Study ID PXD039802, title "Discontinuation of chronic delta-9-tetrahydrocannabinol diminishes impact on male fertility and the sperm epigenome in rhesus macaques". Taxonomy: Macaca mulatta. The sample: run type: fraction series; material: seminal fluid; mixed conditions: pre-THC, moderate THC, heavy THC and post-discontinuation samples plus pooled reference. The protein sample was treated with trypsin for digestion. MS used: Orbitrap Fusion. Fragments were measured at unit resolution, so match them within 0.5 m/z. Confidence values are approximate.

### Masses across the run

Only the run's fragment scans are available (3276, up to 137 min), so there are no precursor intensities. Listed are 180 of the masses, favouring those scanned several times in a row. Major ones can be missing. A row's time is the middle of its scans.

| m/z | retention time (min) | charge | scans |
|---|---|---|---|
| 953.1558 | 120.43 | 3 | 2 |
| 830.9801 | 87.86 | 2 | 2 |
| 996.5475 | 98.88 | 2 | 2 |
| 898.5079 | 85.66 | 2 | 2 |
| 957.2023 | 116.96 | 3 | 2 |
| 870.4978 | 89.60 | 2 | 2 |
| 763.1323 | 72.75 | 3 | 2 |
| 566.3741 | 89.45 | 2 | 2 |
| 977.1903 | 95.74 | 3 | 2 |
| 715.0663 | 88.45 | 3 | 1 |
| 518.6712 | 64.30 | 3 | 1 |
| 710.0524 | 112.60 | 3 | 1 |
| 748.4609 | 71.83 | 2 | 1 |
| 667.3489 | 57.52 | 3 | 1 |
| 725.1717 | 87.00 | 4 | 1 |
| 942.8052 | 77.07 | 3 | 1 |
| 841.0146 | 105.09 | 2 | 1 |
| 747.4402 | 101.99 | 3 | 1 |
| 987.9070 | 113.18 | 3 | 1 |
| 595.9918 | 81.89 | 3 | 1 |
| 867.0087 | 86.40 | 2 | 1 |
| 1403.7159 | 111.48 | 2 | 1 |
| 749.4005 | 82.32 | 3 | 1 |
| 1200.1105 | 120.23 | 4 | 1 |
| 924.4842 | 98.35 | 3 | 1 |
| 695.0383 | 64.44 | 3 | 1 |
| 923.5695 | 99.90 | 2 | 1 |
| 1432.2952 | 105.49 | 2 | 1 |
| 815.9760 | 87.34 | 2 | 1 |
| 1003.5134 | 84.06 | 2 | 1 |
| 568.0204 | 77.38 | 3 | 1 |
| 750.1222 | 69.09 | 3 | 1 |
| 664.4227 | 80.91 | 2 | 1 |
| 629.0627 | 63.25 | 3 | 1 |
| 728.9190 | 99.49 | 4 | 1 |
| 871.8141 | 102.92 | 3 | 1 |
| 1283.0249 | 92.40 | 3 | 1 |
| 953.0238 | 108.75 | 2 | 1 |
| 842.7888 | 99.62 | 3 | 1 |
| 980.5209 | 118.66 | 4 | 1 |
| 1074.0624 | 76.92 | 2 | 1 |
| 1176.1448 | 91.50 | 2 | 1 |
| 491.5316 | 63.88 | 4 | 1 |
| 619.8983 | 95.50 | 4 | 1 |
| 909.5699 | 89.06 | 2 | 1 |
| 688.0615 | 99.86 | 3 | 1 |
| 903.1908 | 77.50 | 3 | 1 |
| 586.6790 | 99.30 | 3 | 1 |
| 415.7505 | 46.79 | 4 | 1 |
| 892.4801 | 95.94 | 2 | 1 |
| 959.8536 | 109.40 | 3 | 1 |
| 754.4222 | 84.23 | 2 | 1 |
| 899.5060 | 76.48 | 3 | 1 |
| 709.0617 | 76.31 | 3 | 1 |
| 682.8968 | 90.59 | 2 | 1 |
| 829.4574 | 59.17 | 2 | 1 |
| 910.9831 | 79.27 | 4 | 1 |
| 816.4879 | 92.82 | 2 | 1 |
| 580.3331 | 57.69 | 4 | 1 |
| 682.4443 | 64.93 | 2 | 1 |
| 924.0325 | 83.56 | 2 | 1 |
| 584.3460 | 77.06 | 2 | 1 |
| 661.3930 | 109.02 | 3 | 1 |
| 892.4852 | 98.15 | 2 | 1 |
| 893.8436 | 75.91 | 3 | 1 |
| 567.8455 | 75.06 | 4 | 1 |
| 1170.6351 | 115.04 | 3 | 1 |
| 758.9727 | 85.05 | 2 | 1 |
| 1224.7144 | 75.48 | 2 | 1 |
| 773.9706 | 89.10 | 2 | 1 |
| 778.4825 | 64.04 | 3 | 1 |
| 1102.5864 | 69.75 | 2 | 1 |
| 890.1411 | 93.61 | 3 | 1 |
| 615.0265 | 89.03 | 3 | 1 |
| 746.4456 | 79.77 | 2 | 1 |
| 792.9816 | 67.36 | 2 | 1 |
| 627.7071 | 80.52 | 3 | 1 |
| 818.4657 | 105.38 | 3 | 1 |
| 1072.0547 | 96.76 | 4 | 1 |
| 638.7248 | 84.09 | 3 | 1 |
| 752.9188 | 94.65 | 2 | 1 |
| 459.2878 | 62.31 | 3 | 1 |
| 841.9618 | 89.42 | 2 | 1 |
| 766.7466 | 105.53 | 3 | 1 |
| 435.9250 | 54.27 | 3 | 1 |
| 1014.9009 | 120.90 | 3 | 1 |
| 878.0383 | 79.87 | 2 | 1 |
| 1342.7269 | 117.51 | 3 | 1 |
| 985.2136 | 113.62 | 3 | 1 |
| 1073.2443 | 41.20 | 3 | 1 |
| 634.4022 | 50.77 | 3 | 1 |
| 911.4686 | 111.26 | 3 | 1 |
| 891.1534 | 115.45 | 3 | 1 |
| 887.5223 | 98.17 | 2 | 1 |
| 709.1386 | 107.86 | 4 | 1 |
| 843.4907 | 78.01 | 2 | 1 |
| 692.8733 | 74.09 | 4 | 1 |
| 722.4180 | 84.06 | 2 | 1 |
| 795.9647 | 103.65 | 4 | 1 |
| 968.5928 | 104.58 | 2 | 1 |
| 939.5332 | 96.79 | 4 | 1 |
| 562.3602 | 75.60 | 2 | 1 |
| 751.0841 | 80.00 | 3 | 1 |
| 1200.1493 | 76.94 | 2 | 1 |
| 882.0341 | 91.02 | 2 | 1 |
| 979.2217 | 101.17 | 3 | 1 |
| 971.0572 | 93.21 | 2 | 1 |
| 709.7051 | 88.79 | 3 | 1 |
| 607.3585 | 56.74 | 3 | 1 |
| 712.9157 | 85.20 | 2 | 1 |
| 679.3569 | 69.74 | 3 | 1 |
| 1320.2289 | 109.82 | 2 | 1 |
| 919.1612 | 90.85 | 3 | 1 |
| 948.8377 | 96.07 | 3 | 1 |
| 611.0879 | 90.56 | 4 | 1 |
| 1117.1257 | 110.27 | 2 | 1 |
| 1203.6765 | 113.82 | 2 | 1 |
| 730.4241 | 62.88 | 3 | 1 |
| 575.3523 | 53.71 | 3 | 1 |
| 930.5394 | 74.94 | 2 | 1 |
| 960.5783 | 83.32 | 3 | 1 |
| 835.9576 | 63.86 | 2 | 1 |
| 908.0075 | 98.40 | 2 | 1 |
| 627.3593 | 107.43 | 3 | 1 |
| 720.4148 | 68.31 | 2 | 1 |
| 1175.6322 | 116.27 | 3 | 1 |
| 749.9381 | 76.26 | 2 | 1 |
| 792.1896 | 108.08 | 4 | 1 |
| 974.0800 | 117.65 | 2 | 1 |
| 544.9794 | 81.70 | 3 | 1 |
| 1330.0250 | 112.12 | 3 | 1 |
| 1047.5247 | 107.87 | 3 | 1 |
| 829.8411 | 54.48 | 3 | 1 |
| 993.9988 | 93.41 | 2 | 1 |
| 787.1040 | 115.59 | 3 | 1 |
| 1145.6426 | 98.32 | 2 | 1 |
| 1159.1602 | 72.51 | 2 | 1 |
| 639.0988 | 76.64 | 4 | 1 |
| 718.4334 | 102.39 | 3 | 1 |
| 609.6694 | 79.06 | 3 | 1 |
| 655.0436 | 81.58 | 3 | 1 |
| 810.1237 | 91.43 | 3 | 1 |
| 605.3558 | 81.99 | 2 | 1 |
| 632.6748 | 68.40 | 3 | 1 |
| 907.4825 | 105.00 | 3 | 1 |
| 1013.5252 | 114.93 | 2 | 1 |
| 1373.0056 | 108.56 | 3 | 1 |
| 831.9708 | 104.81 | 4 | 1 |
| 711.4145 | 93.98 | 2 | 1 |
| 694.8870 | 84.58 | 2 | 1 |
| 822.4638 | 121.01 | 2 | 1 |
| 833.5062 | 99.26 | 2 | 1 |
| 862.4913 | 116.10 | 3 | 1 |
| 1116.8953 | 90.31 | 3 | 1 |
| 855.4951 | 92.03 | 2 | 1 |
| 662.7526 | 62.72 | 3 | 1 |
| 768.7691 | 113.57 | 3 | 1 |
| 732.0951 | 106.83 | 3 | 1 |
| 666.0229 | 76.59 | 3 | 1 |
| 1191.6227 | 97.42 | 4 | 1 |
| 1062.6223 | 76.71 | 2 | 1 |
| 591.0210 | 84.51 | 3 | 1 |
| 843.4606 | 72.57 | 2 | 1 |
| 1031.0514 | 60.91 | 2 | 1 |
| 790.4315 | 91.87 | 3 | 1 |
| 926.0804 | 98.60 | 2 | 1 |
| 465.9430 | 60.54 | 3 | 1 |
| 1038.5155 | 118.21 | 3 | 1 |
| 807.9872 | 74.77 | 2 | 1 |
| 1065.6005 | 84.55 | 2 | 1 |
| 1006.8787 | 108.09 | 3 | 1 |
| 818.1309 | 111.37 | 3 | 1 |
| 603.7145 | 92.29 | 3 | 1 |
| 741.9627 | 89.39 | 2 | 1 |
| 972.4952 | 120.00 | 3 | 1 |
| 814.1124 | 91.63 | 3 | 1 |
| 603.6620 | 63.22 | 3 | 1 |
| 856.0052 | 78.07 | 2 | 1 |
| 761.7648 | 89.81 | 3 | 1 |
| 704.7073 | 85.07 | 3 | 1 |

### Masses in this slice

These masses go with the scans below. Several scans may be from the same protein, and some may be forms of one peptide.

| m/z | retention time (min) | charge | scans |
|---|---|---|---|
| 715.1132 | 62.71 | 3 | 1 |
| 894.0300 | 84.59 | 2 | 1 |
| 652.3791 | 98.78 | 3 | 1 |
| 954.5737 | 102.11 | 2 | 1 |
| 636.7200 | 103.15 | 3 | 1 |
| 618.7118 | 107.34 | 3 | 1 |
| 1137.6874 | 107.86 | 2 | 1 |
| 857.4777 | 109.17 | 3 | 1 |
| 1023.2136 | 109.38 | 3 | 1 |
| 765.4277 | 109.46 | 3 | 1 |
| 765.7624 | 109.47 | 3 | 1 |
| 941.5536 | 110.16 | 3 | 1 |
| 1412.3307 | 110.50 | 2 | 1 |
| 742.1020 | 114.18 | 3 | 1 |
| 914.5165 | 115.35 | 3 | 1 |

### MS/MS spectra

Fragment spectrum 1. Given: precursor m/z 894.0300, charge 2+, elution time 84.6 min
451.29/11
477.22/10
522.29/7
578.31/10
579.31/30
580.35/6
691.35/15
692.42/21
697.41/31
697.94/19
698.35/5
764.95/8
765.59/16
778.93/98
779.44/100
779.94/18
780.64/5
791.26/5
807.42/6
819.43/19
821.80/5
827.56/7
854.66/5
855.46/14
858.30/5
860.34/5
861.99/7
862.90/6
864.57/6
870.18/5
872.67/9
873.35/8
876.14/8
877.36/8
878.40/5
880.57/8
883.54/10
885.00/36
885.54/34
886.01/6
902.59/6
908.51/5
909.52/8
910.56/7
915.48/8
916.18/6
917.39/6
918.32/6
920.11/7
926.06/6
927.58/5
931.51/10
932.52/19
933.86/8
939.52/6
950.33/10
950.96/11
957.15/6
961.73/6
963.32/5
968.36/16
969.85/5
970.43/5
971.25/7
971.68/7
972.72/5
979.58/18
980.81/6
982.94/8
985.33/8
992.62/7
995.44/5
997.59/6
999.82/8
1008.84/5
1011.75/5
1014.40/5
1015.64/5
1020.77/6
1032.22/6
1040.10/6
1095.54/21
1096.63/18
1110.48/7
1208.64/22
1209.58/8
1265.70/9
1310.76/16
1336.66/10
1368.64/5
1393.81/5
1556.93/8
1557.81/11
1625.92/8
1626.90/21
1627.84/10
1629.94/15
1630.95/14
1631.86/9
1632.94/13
Ion assignments:
451.29: y1
477.22: b2
522.29: y2
578.31: b3
579.31: y3
580.35: y3 M+1
691.35: b4
692.42: y4
819.43: b5
855.46: y5
885.00: p-H2O(2+)
915.48: b6-NH3
932.52: b6
1095.54: b7
1096.63: y7
1208.64: b8
1209.58: b8 M+1
1265.70: b9
1310.76: y9
1336.66: b10
Proposed sequence: (tmtpro)-GDTIQLYLGAK(tmtpro)
Certainty: very high, 99%
Other candidates: none
Source protein: BPI fold-containing family B member 1 (BPIFB1, A0A5F8A3R2)

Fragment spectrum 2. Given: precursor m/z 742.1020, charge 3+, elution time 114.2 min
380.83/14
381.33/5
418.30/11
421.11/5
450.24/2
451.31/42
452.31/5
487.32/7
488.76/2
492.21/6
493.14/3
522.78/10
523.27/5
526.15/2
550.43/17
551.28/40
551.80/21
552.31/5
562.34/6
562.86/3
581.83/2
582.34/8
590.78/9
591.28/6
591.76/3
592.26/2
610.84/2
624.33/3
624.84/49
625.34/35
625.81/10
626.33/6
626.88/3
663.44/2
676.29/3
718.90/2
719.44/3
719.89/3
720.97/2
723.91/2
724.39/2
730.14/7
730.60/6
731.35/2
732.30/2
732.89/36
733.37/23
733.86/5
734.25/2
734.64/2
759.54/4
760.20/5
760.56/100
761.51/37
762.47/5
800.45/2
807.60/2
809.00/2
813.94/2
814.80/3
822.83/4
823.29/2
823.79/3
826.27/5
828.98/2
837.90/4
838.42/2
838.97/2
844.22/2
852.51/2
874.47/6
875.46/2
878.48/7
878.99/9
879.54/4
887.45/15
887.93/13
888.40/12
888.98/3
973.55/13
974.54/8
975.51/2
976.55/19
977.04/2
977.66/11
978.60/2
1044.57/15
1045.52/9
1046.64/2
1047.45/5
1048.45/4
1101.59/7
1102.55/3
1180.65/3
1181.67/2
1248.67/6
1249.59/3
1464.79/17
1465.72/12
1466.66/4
Ion assignments:
380.83: y4(2+)
418.30: b1
451.31: y1
452.31: y1 M+1
522.78: b7(2+)
550.43: y2
551.28: b8(2+)
562.34: y7(2+)
590.78: y8(2+)
624.84: b9(2+)
663.44: y3
732.89: b11(2+)
760.56: y4
761.51: y4 M+1
874.47: b5
875.46: b5 M+1
887.45: b14(2+)
973.55: b6
974.54: b6 M+1
976.55: y6
1044.57: b7
1045.52: b7 M+1
1101.59: b8
1102.55: b8 M+1
1180.65: y8
1181.67: y8 M+1
1248.67: b9
1249.59: b9 M+1
1464.79: b11
1465.72: b11 M+1
Proposed sequence: (tmtpro)-IPLDMVAGFN(deam)TPLVK(tmtpro)
Certainty: high, 95%
Other candidates: none
Source protein: BPI fold-containing family B member 1 (BPIFB1, A0A5F8A3R2)

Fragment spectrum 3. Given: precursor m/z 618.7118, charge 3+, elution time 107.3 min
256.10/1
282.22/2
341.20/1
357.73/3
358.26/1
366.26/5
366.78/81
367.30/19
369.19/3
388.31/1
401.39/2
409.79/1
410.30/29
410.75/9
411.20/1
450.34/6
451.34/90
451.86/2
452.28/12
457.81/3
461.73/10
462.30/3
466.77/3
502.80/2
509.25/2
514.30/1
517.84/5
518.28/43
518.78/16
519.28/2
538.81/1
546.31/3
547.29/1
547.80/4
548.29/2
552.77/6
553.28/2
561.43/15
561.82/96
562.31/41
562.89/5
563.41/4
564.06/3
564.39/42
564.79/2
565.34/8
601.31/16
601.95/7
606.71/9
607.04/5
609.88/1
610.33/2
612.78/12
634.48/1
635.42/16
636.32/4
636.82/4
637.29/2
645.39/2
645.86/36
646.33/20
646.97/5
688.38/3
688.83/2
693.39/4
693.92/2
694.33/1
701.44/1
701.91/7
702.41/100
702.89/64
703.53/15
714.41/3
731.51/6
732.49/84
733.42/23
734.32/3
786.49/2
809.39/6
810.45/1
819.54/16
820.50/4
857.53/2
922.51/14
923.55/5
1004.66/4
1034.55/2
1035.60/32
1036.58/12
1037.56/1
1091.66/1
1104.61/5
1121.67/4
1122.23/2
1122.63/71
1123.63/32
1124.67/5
Ion assignments:
366.78: y4(2+)
410.30: y5(2+)
451.34: y1
461.73: b5(2+)
466.77: y6(2+)
518.28: b6(2+)
552.77: b7-H2O(2+)
561.82: b7(2+)
564.39: y2
601.31: b8-H2O(2+)
610.33: b8(2+)
612.78: p-H2O(3+)
635.42: y3
636.32: y3 M+1
636.82: b9-H2O(2+)
645.86: b9(2+)
693.39: b10-H2O(2+)
702.41: b10(2+)
732.49: y4
733.42: y4 M+1
809.39: b4
810.45: b4 M+1
819.54: y5
820.50: y5 M+1
922.51: b5
923.55: b5 M+1
1035.60: b6
1036.58: b6 M+1
1104.61: b7-H2O
1122.63: b7
1123.63: b7 M+1
Proposed sequence: (tmtpro)-LEFDLLSPAIK(tmtpro)
Certainty: very high, 99%
Other candidates: none
Source protein: BPI fold-containing family B member 1 (BPIFB1, A0A5F8A3R2)

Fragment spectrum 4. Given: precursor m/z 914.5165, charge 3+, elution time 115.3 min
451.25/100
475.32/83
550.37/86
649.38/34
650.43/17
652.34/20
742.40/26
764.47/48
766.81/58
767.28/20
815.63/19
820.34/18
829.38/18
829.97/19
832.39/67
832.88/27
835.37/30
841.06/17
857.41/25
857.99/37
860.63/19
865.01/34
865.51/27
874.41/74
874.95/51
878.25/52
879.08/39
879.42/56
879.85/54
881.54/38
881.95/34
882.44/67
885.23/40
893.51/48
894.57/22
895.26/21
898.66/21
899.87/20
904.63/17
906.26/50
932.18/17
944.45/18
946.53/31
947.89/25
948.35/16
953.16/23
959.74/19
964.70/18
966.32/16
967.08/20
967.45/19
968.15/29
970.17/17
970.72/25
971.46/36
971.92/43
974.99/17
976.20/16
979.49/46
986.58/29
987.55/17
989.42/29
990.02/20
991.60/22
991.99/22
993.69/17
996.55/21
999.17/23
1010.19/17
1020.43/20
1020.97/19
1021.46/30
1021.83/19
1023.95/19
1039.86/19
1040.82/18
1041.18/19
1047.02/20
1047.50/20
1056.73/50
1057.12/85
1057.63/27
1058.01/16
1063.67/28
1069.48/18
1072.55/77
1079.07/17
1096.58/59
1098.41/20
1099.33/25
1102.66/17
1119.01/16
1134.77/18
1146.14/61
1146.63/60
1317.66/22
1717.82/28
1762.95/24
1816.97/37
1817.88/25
Ion assignments:
451.25: y1
475.32: b2
550.37: y2
649.38: y3
650.43: y3 M+1
764.47: y4
832.39: b13(2+)
835.37: y12(2+)
882.44: b14(2+)
979.49: y6
989.42: b16(2+)
1047.50: b17(2+)
1072.55: b8
1096.58: b18(2+)
1146.14: b19(2+)
1762.95: b14
Proposed sequence: (tmtpro)-AVPSLDNAPFSFIVSQDVVK(tmtpro)
Certainty: high, 90%
Other candidates: none
Source protein: BPI fold-containing family B member 1 (BPIFB1, A0A5F8A3R2)

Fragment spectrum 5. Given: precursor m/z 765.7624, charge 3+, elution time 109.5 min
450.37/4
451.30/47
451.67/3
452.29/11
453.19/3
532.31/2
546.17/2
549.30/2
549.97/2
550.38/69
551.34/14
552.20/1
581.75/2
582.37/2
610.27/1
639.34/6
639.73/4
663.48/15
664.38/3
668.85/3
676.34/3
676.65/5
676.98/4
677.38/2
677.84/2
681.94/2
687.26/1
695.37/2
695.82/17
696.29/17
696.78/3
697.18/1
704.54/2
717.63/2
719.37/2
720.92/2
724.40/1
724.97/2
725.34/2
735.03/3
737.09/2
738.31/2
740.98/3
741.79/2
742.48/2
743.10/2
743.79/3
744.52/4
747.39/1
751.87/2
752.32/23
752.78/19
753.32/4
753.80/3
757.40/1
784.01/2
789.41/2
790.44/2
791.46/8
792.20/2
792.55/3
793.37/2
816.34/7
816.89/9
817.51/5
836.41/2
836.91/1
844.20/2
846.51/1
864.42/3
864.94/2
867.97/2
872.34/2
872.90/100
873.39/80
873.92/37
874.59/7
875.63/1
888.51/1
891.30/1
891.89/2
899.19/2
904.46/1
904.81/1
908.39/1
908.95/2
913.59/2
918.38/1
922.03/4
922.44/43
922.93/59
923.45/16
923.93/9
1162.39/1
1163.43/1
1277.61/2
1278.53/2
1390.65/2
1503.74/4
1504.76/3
Ion assignments:
451.30: y1
532.31: y2-H2O
550.38: y2
551.34: y2 M+1
639.34: b9(2+)
663.48: y3
664.38: y3 M+1
695.82: b10(2+)
752.32: b11(2+)
791.46: y4
816.89: b12(2+)
872.90: b13(2+)
922.93: b14(2+)
1277.61: b9
1278.53: b9 M+1
1390.65: b10
1503.74: b11
1504.76: b11 M+1
Proposed sequence: (tmtpro)-ASFNGM(ox)YADLLQLVK(tmtpro) with an M+1 precursor
Certainty: very high, 99%
Other candidates: none
Source protein: BPI fold-containing family B member 1 (BPIFB1, A0A5F8A3R2)

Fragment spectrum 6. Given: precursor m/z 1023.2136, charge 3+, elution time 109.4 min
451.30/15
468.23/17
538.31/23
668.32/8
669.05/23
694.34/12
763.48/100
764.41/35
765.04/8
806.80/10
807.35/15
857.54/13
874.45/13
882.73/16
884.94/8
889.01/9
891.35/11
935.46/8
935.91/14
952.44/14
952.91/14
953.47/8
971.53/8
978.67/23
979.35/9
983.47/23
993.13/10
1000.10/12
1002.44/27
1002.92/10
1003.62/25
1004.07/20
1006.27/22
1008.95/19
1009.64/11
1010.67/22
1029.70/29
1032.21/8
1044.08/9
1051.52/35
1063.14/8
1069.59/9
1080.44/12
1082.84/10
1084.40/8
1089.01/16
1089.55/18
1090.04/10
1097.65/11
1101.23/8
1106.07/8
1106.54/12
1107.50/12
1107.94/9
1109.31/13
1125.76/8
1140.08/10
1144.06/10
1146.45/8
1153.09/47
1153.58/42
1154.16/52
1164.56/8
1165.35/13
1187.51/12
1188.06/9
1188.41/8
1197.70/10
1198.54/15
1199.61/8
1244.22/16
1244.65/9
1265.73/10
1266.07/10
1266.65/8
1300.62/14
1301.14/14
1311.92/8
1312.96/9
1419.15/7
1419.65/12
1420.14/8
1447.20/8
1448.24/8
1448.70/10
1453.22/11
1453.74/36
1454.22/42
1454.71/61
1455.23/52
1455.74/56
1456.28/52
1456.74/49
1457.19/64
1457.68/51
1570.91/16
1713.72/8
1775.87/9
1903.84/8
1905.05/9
Ion assignments:
451.30: y1
468.23: b1
538.31: y2
694.34: b3
763.48: y4
764.41: y4 M+1
807.35: b10(2+)
857.54: b4 or y11(2+)
874.45: y5-NH3
891.35: y5
935.91: y12(2+)
952.91: b12(2+)
1000.10: y13(2+) or b13-H2O(2+)
1008.95: b13(2+)
1051.52: y6
1069.59: b6
1089.55: b14(2+)
1106.54: y15(2+)
1144.06: b15-H2O(2+)
1153.09: b15(2+)
1164.56: y7
1187.51: y16(2+)
1198.54: b7
1199.61: b7 M+1
1244.22: y17(2+)
1266.07: b17(2+)
1713.72: y11
1775.87: b11
1903.84: b12
Proposed sequence: (tmtpro)-YILYLVEREEYQLC(cam)QPQSK(tmtpro)
Certainty: very high, 99%
Other candidates: none
Source protein: Ephrin-A1 (EFNA1, A0A5F8AJF3)

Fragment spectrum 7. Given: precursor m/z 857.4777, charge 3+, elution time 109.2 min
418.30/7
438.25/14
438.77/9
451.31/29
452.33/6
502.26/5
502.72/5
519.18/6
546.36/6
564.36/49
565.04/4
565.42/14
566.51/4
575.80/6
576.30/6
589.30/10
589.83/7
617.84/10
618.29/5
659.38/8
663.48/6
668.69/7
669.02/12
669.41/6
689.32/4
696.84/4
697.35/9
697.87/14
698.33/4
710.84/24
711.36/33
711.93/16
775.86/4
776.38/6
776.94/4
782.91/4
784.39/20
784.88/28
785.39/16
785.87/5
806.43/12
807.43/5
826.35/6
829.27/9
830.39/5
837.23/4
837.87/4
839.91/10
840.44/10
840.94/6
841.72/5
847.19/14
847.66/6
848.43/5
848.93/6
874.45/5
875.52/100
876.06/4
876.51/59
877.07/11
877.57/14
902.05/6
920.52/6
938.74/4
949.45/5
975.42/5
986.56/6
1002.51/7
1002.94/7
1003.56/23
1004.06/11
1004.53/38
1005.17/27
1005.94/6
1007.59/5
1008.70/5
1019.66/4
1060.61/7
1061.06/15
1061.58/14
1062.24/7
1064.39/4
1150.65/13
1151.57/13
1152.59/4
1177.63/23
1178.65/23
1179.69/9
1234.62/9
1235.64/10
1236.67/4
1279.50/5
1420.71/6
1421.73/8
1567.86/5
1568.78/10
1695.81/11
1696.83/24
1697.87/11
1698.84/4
Ion assignments:
418.30: b1
438.25: y5(2+)
451.31: y1
452.33: y1 M+1
502.26: y6(2+)
564.36: y2
575.80: y7(2+)
589.30: b8(2+)
617.84: b9(2+)
659.38: b3
663.48: y3
669.02: y8(2+)
697.87: y9(2+)
711.36: b10(2+)
784.88: b11(2+)
806.43: b4
807.43: b4 M+1
839.91: b12-H2O(2+) or b12-NH3(2+)
875.52: y5
920.52: b5
986.56: y6-NH3
1003.56: y6
1004.06: b15(2+) or y15-H2O(2+)
1007.59: b6
1061.06: b16(2+)
1150.65: y7
1177.63: b8
1234.62: b9
1420.71: b10
1567.86: b11
1695.81: b12
Proposed sequence: (tmtpro)-IQLM(ox)NSGIGWFQPDVLK(tmtpro)
Certainty: very high, 99%
Other candidates: none
Source protein: BPI fold-containing family B member 1 (BPIFB1, A0A5F8A3R2)

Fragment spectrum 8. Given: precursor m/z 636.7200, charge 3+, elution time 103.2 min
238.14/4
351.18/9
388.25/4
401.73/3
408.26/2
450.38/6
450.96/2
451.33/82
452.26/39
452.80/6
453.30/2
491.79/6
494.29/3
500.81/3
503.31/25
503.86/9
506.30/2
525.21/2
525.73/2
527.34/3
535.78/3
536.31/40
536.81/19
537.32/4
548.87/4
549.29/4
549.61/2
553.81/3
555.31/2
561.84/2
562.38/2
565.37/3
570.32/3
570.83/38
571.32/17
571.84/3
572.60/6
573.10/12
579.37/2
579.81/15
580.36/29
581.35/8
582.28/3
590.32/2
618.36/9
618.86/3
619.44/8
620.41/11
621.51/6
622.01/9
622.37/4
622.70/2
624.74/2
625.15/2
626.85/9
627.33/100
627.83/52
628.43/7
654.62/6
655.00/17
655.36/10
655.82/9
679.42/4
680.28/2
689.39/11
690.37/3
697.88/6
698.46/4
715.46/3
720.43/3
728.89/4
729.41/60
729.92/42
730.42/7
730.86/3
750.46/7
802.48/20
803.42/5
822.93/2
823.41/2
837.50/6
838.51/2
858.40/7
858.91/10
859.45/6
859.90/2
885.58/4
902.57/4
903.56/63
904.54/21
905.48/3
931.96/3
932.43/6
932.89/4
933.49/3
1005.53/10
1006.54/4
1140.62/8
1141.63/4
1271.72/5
Ion assignments:
451.33: y1
500.81: b7(2+)
503.31: y6(2+)
536.31: b8(2+)
553.81: y7(2+)
562.38: a3
570.83: b9-H2O(2+)
579.81: b9(2+)
590.32: b3
620.41: y2-NH3
621.51: y2-NH3 M+1
627.33: b10-H2O(2+)
689.39: b4
690.37: b4 M+1
729.41: b11(2+)
750.46: y3
802.48: b5
803.42: b5 M+1
837.50: y4
838.51: y4 M+1
903.56: b6
904.54: b6 M+1
1005.53: y6
1006.54: y6 M+1
1140.62: b9-H2O
1141.63: b9-H2O M+1
1271.72: b10
Proposed sequence: (tmtpro)-DGLVLTPASLWK(tmtpro)
Certainty: very high, 99%
Other candidates: none
Source protein: BPI fold-containing family B member 1 (BPIFB1, A0A5F8A3R2)

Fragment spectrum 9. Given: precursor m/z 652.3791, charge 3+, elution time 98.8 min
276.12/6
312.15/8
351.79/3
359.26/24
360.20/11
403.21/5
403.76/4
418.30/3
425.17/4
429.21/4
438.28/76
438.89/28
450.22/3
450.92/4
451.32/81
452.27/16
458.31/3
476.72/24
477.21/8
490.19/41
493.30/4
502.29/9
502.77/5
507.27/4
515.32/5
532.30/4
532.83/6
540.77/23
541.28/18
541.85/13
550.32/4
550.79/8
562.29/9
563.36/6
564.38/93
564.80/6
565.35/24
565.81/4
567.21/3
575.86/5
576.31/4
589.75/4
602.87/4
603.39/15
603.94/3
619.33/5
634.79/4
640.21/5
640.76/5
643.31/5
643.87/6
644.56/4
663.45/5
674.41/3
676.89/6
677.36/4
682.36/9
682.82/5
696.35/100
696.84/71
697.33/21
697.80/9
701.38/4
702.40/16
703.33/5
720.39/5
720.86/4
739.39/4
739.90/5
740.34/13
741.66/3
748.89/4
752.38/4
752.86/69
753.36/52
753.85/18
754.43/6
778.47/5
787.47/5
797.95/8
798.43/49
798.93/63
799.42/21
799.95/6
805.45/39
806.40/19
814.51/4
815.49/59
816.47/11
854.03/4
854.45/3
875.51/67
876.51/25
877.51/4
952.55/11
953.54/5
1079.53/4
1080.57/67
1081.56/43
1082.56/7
Compared with scan 7, this peptide measures about 615.30 Da lighter. Recurring here: that scan's y1, y2, y3, y5, y5(2+), y6(2+) and y7(2+). Moved by the same mass: scan 7's b8 to 562.29 (b3 here), b9 to 619.33 (b4 here), b10 to 805.45 (b5 here), b11 to 952.55 (b6 here), b12 to 1080.57 (b7 here).
Ion assignments:
438.28: y5(2+)
451.32: y1
452.27: y1 M+1
476.72: b6(2+)
502.29: y6(2+)
540.77: b7(2+)
562.29: b3
564.38: y2
575.86: y7(2+)
619.33: b4
663.45: y3
696.35: b10(2+)
752.86: b11(2+)
778.47: y4
787.47: b5-H2O
805.45: b5
806.40: b5 M+1
875.51: y5
876.51: y5 M+1
952.55: b6
953.54: b6 M+1
1080.57: b7
1081.56: b7 M+1
Proposed sequence: (tmtpro)-SGIGWFQPDVLK(tmtpro)
Certainty: very high, 99%
Other candidates: none
Source protein: BPI fold-containing family B member 1 (BPIFB1, A0A5F8A3R2)

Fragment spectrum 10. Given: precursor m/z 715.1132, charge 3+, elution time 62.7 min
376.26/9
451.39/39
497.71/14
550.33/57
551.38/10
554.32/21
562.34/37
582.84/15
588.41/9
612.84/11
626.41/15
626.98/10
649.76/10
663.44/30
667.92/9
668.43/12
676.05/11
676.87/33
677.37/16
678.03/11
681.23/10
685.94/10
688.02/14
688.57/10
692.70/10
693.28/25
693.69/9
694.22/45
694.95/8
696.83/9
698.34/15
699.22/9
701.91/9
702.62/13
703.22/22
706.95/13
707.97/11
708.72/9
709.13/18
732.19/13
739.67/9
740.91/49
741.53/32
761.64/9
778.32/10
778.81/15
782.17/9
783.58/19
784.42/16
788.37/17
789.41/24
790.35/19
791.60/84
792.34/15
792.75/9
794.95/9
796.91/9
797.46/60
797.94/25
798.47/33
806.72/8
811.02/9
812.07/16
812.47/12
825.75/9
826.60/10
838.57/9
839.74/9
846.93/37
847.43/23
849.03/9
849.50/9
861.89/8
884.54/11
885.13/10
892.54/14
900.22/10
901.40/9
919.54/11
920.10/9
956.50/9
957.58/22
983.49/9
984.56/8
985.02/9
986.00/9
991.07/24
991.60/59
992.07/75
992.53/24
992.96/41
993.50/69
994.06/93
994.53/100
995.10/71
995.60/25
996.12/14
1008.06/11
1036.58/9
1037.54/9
Ion assignments:
376.26: b1
451.39: y1
550.33: y2
551.38: y2 M+1
562.34: b3
626.41: b7(2+)
663.44: y3
676.87: b8(2+)
740.91: b9(2+)
791.60: y4
797.46: b10(2+)
846.93: b11(2+)
849.03: y10(2+)
884.54: y11(2+)
892.54: y5
994.53: b4
1036.58: y7
Proposed sequence: (tmtpro)-AADK(tmtpro)LGSTQIVK(tmtpro)
Certainty: very high, 99%
Other candidates: none
Source protein: BPI fold-containing family B member 1 (BPIFB1, A0A5F8A3R2)

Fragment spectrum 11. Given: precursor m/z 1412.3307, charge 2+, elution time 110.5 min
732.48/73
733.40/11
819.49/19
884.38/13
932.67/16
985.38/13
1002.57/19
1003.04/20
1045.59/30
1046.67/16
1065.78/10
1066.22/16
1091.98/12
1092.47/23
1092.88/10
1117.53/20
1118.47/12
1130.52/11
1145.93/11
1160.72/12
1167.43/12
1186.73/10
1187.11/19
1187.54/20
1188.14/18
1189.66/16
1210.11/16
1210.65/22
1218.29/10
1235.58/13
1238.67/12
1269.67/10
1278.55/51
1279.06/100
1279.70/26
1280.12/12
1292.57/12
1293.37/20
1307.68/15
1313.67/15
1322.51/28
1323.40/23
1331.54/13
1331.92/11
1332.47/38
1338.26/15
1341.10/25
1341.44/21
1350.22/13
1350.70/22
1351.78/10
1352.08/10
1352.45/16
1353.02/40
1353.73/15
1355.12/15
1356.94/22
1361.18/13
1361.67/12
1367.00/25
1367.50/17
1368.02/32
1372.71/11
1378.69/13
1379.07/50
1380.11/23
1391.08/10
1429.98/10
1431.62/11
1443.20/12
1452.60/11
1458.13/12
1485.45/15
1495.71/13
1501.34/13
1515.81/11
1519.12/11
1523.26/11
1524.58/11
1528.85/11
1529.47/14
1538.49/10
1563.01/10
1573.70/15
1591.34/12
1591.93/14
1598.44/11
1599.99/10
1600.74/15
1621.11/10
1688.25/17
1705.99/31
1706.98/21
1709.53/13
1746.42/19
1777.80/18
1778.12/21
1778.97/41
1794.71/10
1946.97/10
Ion assignments:
732.48: y4
733.40: y4 M+1
819.49: y5
932.67: y6
1002.57: b7
1045.59: y7
1046.67: y7 M+1
1117.53: b8
1118.47: b8 M+1
1160.72: y8
1307.68: y9
1515.81: b11
1705.99: y12
1706.98: y12 M+1
1778.12: b13
Proposed sequence: (tmtpro)-VPISLSTDRLEFDLLSPAIK(tmtpro) with an M+1 precursor
Certainty: high, 90%
Other candidates: none
Source protein: BPI fold-containing family B member 1 (BPIFB1, A0A5F8A3R2)

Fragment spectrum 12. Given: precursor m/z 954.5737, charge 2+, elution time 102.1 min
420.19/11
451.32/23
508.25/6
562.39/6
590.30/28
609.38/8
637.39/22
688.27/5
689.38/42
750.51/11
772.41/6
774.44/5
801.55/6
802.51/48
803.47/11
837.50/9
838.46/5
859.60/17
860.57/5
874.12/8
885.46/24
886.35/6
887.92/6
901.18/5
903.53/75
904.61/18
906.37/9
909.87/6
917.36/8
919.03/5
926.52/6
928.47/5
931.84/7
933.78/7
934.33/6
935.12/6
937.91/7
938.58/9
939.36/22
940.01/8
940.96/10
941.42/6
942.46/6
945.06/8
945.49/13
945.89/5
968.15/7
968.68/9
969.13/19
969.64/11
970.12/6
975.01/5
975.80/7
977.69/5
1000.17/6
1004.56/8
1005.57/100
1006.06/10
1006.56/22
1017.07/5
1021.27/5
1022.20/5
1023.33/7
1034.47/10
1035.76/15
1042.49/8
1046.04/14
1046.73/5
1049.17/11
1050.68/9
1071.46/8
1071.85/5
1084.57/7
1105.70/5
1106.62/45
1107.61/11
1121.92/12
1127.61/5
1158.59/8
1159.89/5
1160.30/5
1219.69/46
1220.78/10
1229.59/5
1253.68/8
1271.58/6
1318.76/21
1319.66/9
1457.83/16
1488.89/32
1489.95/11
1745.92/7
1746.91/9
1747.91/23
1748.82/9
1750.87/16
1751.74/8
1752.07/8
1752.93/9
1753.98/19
Same neutral mass as scan 8, in a different charge state. The peaks in common include scan 8's b3, b4, b5, b6, y1, y3, y4 and y6.
Ion assignments:
420.19: b1
451.32: y1
562.39: a3
590.30: b3
637.39: y2
689.38: b4
750.51: y3
774.44: a5
802.51: b5
803.47: b5 M+1
837.50: y4
838.46: y4 M+1
885.46: b6-H2O
886.35: b6-H2O M+1
903.53: b6
904.61: b6 M+1
945.49: p-H2O(2+)
1005.57: y6
1106.62: y7
1107.61: y7 M+1
1158.59: b9
1219.69: y8
1220.78: y8 M+1
1253.68: b10-H2O
1318.76: y9
1319.66: y9 M+1
1457.83: b11
1488.89: y11
1489.95: y11 M+1
Proposed sequence: (tmtpro)-DGLVLTPASLWK(tmtpro)
Certainty: very high, 99%
Other candidates: none
Source protein: BPI fold-containing family B member 1 (BPIFB1, A0A5F8A3R2)

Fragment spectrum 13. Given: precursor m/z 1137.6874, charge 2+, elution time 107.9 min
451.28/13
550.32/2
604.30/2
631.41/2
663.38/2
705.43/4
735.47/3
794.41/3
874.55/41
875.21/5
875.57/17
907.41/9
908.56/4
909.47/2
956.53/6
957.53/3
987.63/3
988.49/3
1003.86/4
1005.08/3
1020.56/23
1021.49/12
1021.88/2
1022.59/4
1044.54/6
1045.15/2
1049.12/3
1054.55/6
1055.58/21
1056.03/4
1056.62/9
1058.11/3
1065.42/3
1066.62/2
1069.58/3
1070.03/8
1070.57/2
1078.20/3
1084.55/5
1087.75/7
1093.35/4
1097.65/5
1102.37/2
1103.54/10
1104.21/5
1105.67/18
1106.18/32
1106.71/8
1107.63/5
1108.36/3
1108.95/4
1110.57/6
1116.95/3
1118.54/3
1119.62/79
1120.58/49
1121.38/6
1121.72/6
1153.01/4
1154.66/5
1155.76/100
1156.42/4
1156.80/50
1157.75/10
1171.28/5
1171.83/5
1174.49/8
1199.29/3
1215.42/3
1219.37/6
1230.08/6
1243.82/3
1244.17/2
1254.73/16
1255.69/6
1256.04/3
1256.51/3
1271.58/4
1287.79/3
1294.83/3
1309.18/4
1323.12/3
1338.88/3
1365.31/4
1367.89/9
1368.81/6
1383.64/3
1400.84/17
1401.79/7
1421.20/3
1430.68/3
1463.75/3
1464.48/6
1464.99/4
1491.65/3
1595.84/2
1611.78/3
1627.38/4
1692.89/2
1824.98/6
Ion assignments:
451.28: y1
550.32: y2
663.38: y3
794.41: b4
874.55: y5
907.41: b5
908.56: b5 M+1
987.63: y6
1020.56: b6
1021.49: b6 M+1
1119.62: b7
1120.58: b7 M+1
1155.76: y8
1254.73: y9
1255.69: y9 M+1
1287.79: b9
1367.89: y10
1368.81: y10 M+1
1400.84: b10
1401.79: b10 M+1
Proposed sequence: (tmtpro)-EVM(ox)NLLVPALPNLVK(tmtpro)
Certainty: very high, 99%
Other candidates: none
Source protein: BPI fold-containing family B member 1 (BPIFB1, A0A5F8A3R2)

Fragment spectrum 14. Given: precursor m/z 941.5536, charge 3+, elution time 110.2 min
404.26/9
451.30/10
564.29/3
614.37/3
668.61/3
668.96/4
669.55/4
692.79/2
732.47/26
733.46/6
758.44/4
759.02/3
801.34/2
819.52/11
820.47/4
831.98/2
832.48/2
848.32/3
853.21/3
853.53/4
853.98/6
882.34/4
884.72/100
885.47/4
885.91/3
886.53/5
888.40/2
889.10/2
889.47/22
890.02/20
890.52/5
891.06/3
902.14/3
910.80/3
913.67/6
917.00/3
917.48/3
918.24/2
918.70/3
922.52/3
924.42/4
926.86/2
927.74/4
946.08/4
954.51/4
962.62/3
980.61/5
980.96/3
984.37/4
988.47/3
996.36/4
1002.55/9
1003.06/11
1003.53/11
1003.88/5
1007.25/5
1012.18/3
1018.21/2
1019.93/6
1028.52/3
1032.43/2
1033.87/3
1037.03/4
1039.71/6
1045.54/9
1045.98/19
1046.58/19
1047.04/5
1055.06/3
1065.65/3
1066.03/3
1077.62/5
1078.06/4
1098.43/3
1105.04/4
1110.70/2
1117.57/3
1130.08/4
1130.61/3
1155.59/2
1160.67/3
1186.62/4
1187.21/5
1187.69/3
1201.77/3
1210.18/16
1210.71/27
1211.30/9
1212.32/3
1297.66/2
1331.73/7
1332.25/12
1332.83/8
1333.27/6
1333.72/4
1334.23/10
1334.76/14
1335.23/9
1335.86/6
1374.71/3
Compared with scan 3, the neutral mass is about 968.53 Da heavier. The peaks in common include scan 3's y1, y2, y4 and y5. Shifted by that mass, divided by the ion's charge: that scan's b9(2+) to 1130.08 (b18(2+) here), b10(2+) to 1186.62 (b19(2+) here).
Ion assignments:
404.26: b1
451.30: y1
564.29: y2
614.37: b3
732.47: y4
733.46: y4 M+1
758.44: b11(2+)
819.52: y5
820.47: y5 M+1
831.98: b12(2+)
853.53: y12(2+)
889.47: b13(2+)
1003.06: b15(2+)
1045.54: y7
1046.58: b16(2+)
1117.57: b8
1130.08: b18(2+)
1160.67: y8
1186.62: b19(2+)
1210.18: y19(2+)
Proposed sequence: (tmtpro)-VPISLSTDRLEFDLLSPAIK(tmtpro)
Certainty: very high, 99%
Other candidates: none
Source protein: BPI fold-containing family B member 1 (BPIFB1, A0A5F8A3R2)

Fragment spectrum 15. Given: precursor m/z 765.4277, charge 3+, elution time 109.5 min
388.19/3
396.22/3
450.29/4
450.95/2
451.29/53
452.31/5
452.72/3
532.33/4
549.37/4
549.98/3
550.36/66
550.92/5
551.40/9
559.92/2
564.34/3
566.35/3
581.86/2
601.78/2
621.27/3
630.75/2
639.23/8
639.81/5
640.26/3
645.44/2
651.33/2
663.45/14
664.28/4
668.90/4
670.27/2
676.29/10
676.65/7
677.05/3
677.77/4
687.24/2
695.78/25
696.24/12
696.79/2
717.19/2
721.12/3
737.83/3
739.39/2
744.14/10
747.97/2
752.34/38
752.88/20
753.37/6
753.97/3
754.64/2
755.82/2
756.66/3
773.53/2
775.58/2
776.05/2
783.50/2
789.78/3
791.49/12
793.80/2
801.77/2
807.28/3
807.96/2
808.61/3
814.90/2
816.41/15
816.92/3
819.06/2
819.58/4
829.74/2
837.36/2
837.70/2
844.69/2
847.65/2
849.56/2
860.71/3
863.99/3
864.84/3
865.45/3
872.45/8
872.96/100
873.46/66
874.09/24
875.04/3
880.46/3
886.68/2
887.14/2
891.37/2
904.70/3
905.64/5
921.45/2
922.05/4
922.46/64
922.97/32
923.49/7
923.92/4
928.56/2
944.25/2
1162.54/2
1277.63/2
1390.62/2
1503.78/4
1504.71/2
Ion assignments:
451.29: y1
452.31: y1 M+1
550.36: y2
639.23: b9(2+)
663.45: y3
664.28: y3 M+1
695.78: b10(2+)
752.34: b11(2+)
773.53: y4-H2O
791.49: y4
816.41: b12(2+)
872.96: b13(2+)
904.70: y5
922.46: b14(2+)
1162.54: b8
1277.63: b9
1390.62: b10
1503.78: b11
1504.71: b11 M+1
Proposed sequence: (tmtpro)-ASFNGM(ox)YADLLQLVK(tmtpro)
Certainty: very high, 99%
Other candidates: none
Source protein: BPI fold-containing family B member 1 (BPIFB1, A0A5F8A3R2)

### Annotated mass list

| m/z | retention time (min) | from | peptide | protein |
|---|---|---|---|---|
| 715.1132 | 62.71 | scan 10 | (tmtpro)-AADK(tmtpro)LGSTQIVK(tmtpro) | BPIFB1 |
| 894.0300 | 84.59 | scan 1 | (tmtpro)-GDTIQLYLGAK(tmtpro) | BPIFB1 |
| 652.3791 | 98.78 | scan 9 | (tmtpro)-SGIGWFQPDVLK(tmtpro) | BPIFB1 |
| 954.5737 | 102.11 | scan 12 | (tmtpro)-DGLVLTPASLWK(tmtpro) | BPIFB1 |
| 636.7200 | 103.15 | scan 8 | (tmtpro)-DGLVLTPASLWK(tmtpro) | BPIFB1 |
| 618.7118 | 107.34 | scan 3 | (tmtpro)-LEFDLLSPAIK(tmtpro) | BPIFB1 |
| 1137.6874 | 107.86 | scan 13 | (tmtpro)-EVM(ox)NLLVPALPNLVK(tmtpro) | BPIFB1 |
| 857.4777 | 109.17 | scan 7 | (tmtpro)-IQLM(ox)NSGIGWFQPDVLK(tmtpro) | BPIFB1 |
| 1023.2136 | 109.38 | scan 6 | (tmtpro)-YILYLVEREEYQLC(cam)QPQSK(tmtpro) | EFNA1 |
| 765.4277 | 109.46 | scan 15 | (tmtpro)-ASFNGM(ox)YADLLQLVK(tmtpro) | BPIFB1 |
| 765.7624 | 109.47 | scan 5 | (tmtpro)-ASFNGM(ox)YADLLQLVK(tmtpro) with an M+1 precursor | BPIFB1 |
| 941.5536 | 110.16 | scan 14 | (tmtpro)-VPISLSTDRLEFDLLSPAIK(tmtpro) | BPIFB1 |
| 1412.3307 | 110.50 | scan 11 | (tmtpro)-VPISLSTDRLEFDLLSPAIK(tmtpro) with an M+1 precursor | BPIFB1 |
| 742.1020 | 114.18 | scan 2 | (tmtpro)-IPLDMVAGFN(deam)TPLVK(tmtpro) | BPIFB1 |
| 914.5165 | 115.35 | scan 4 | (tmtpro)-AVPSLDNAPFSFIVSQDVVK(tmtpro) | BPIFB1 |

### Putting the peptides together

- Scans 1, 2, 3, 4, 5, 7, 8, 9, 10, 11, 12, 13, 14 and 15: 11 peptides of BPI fold-containing family B member 1 (BPIFB1, A0A5F8A3R2). These scans cover residues 159-173, 230-244, 253-298, 318-337, 375-386, 454-470 and 513-524 of its 531 residues.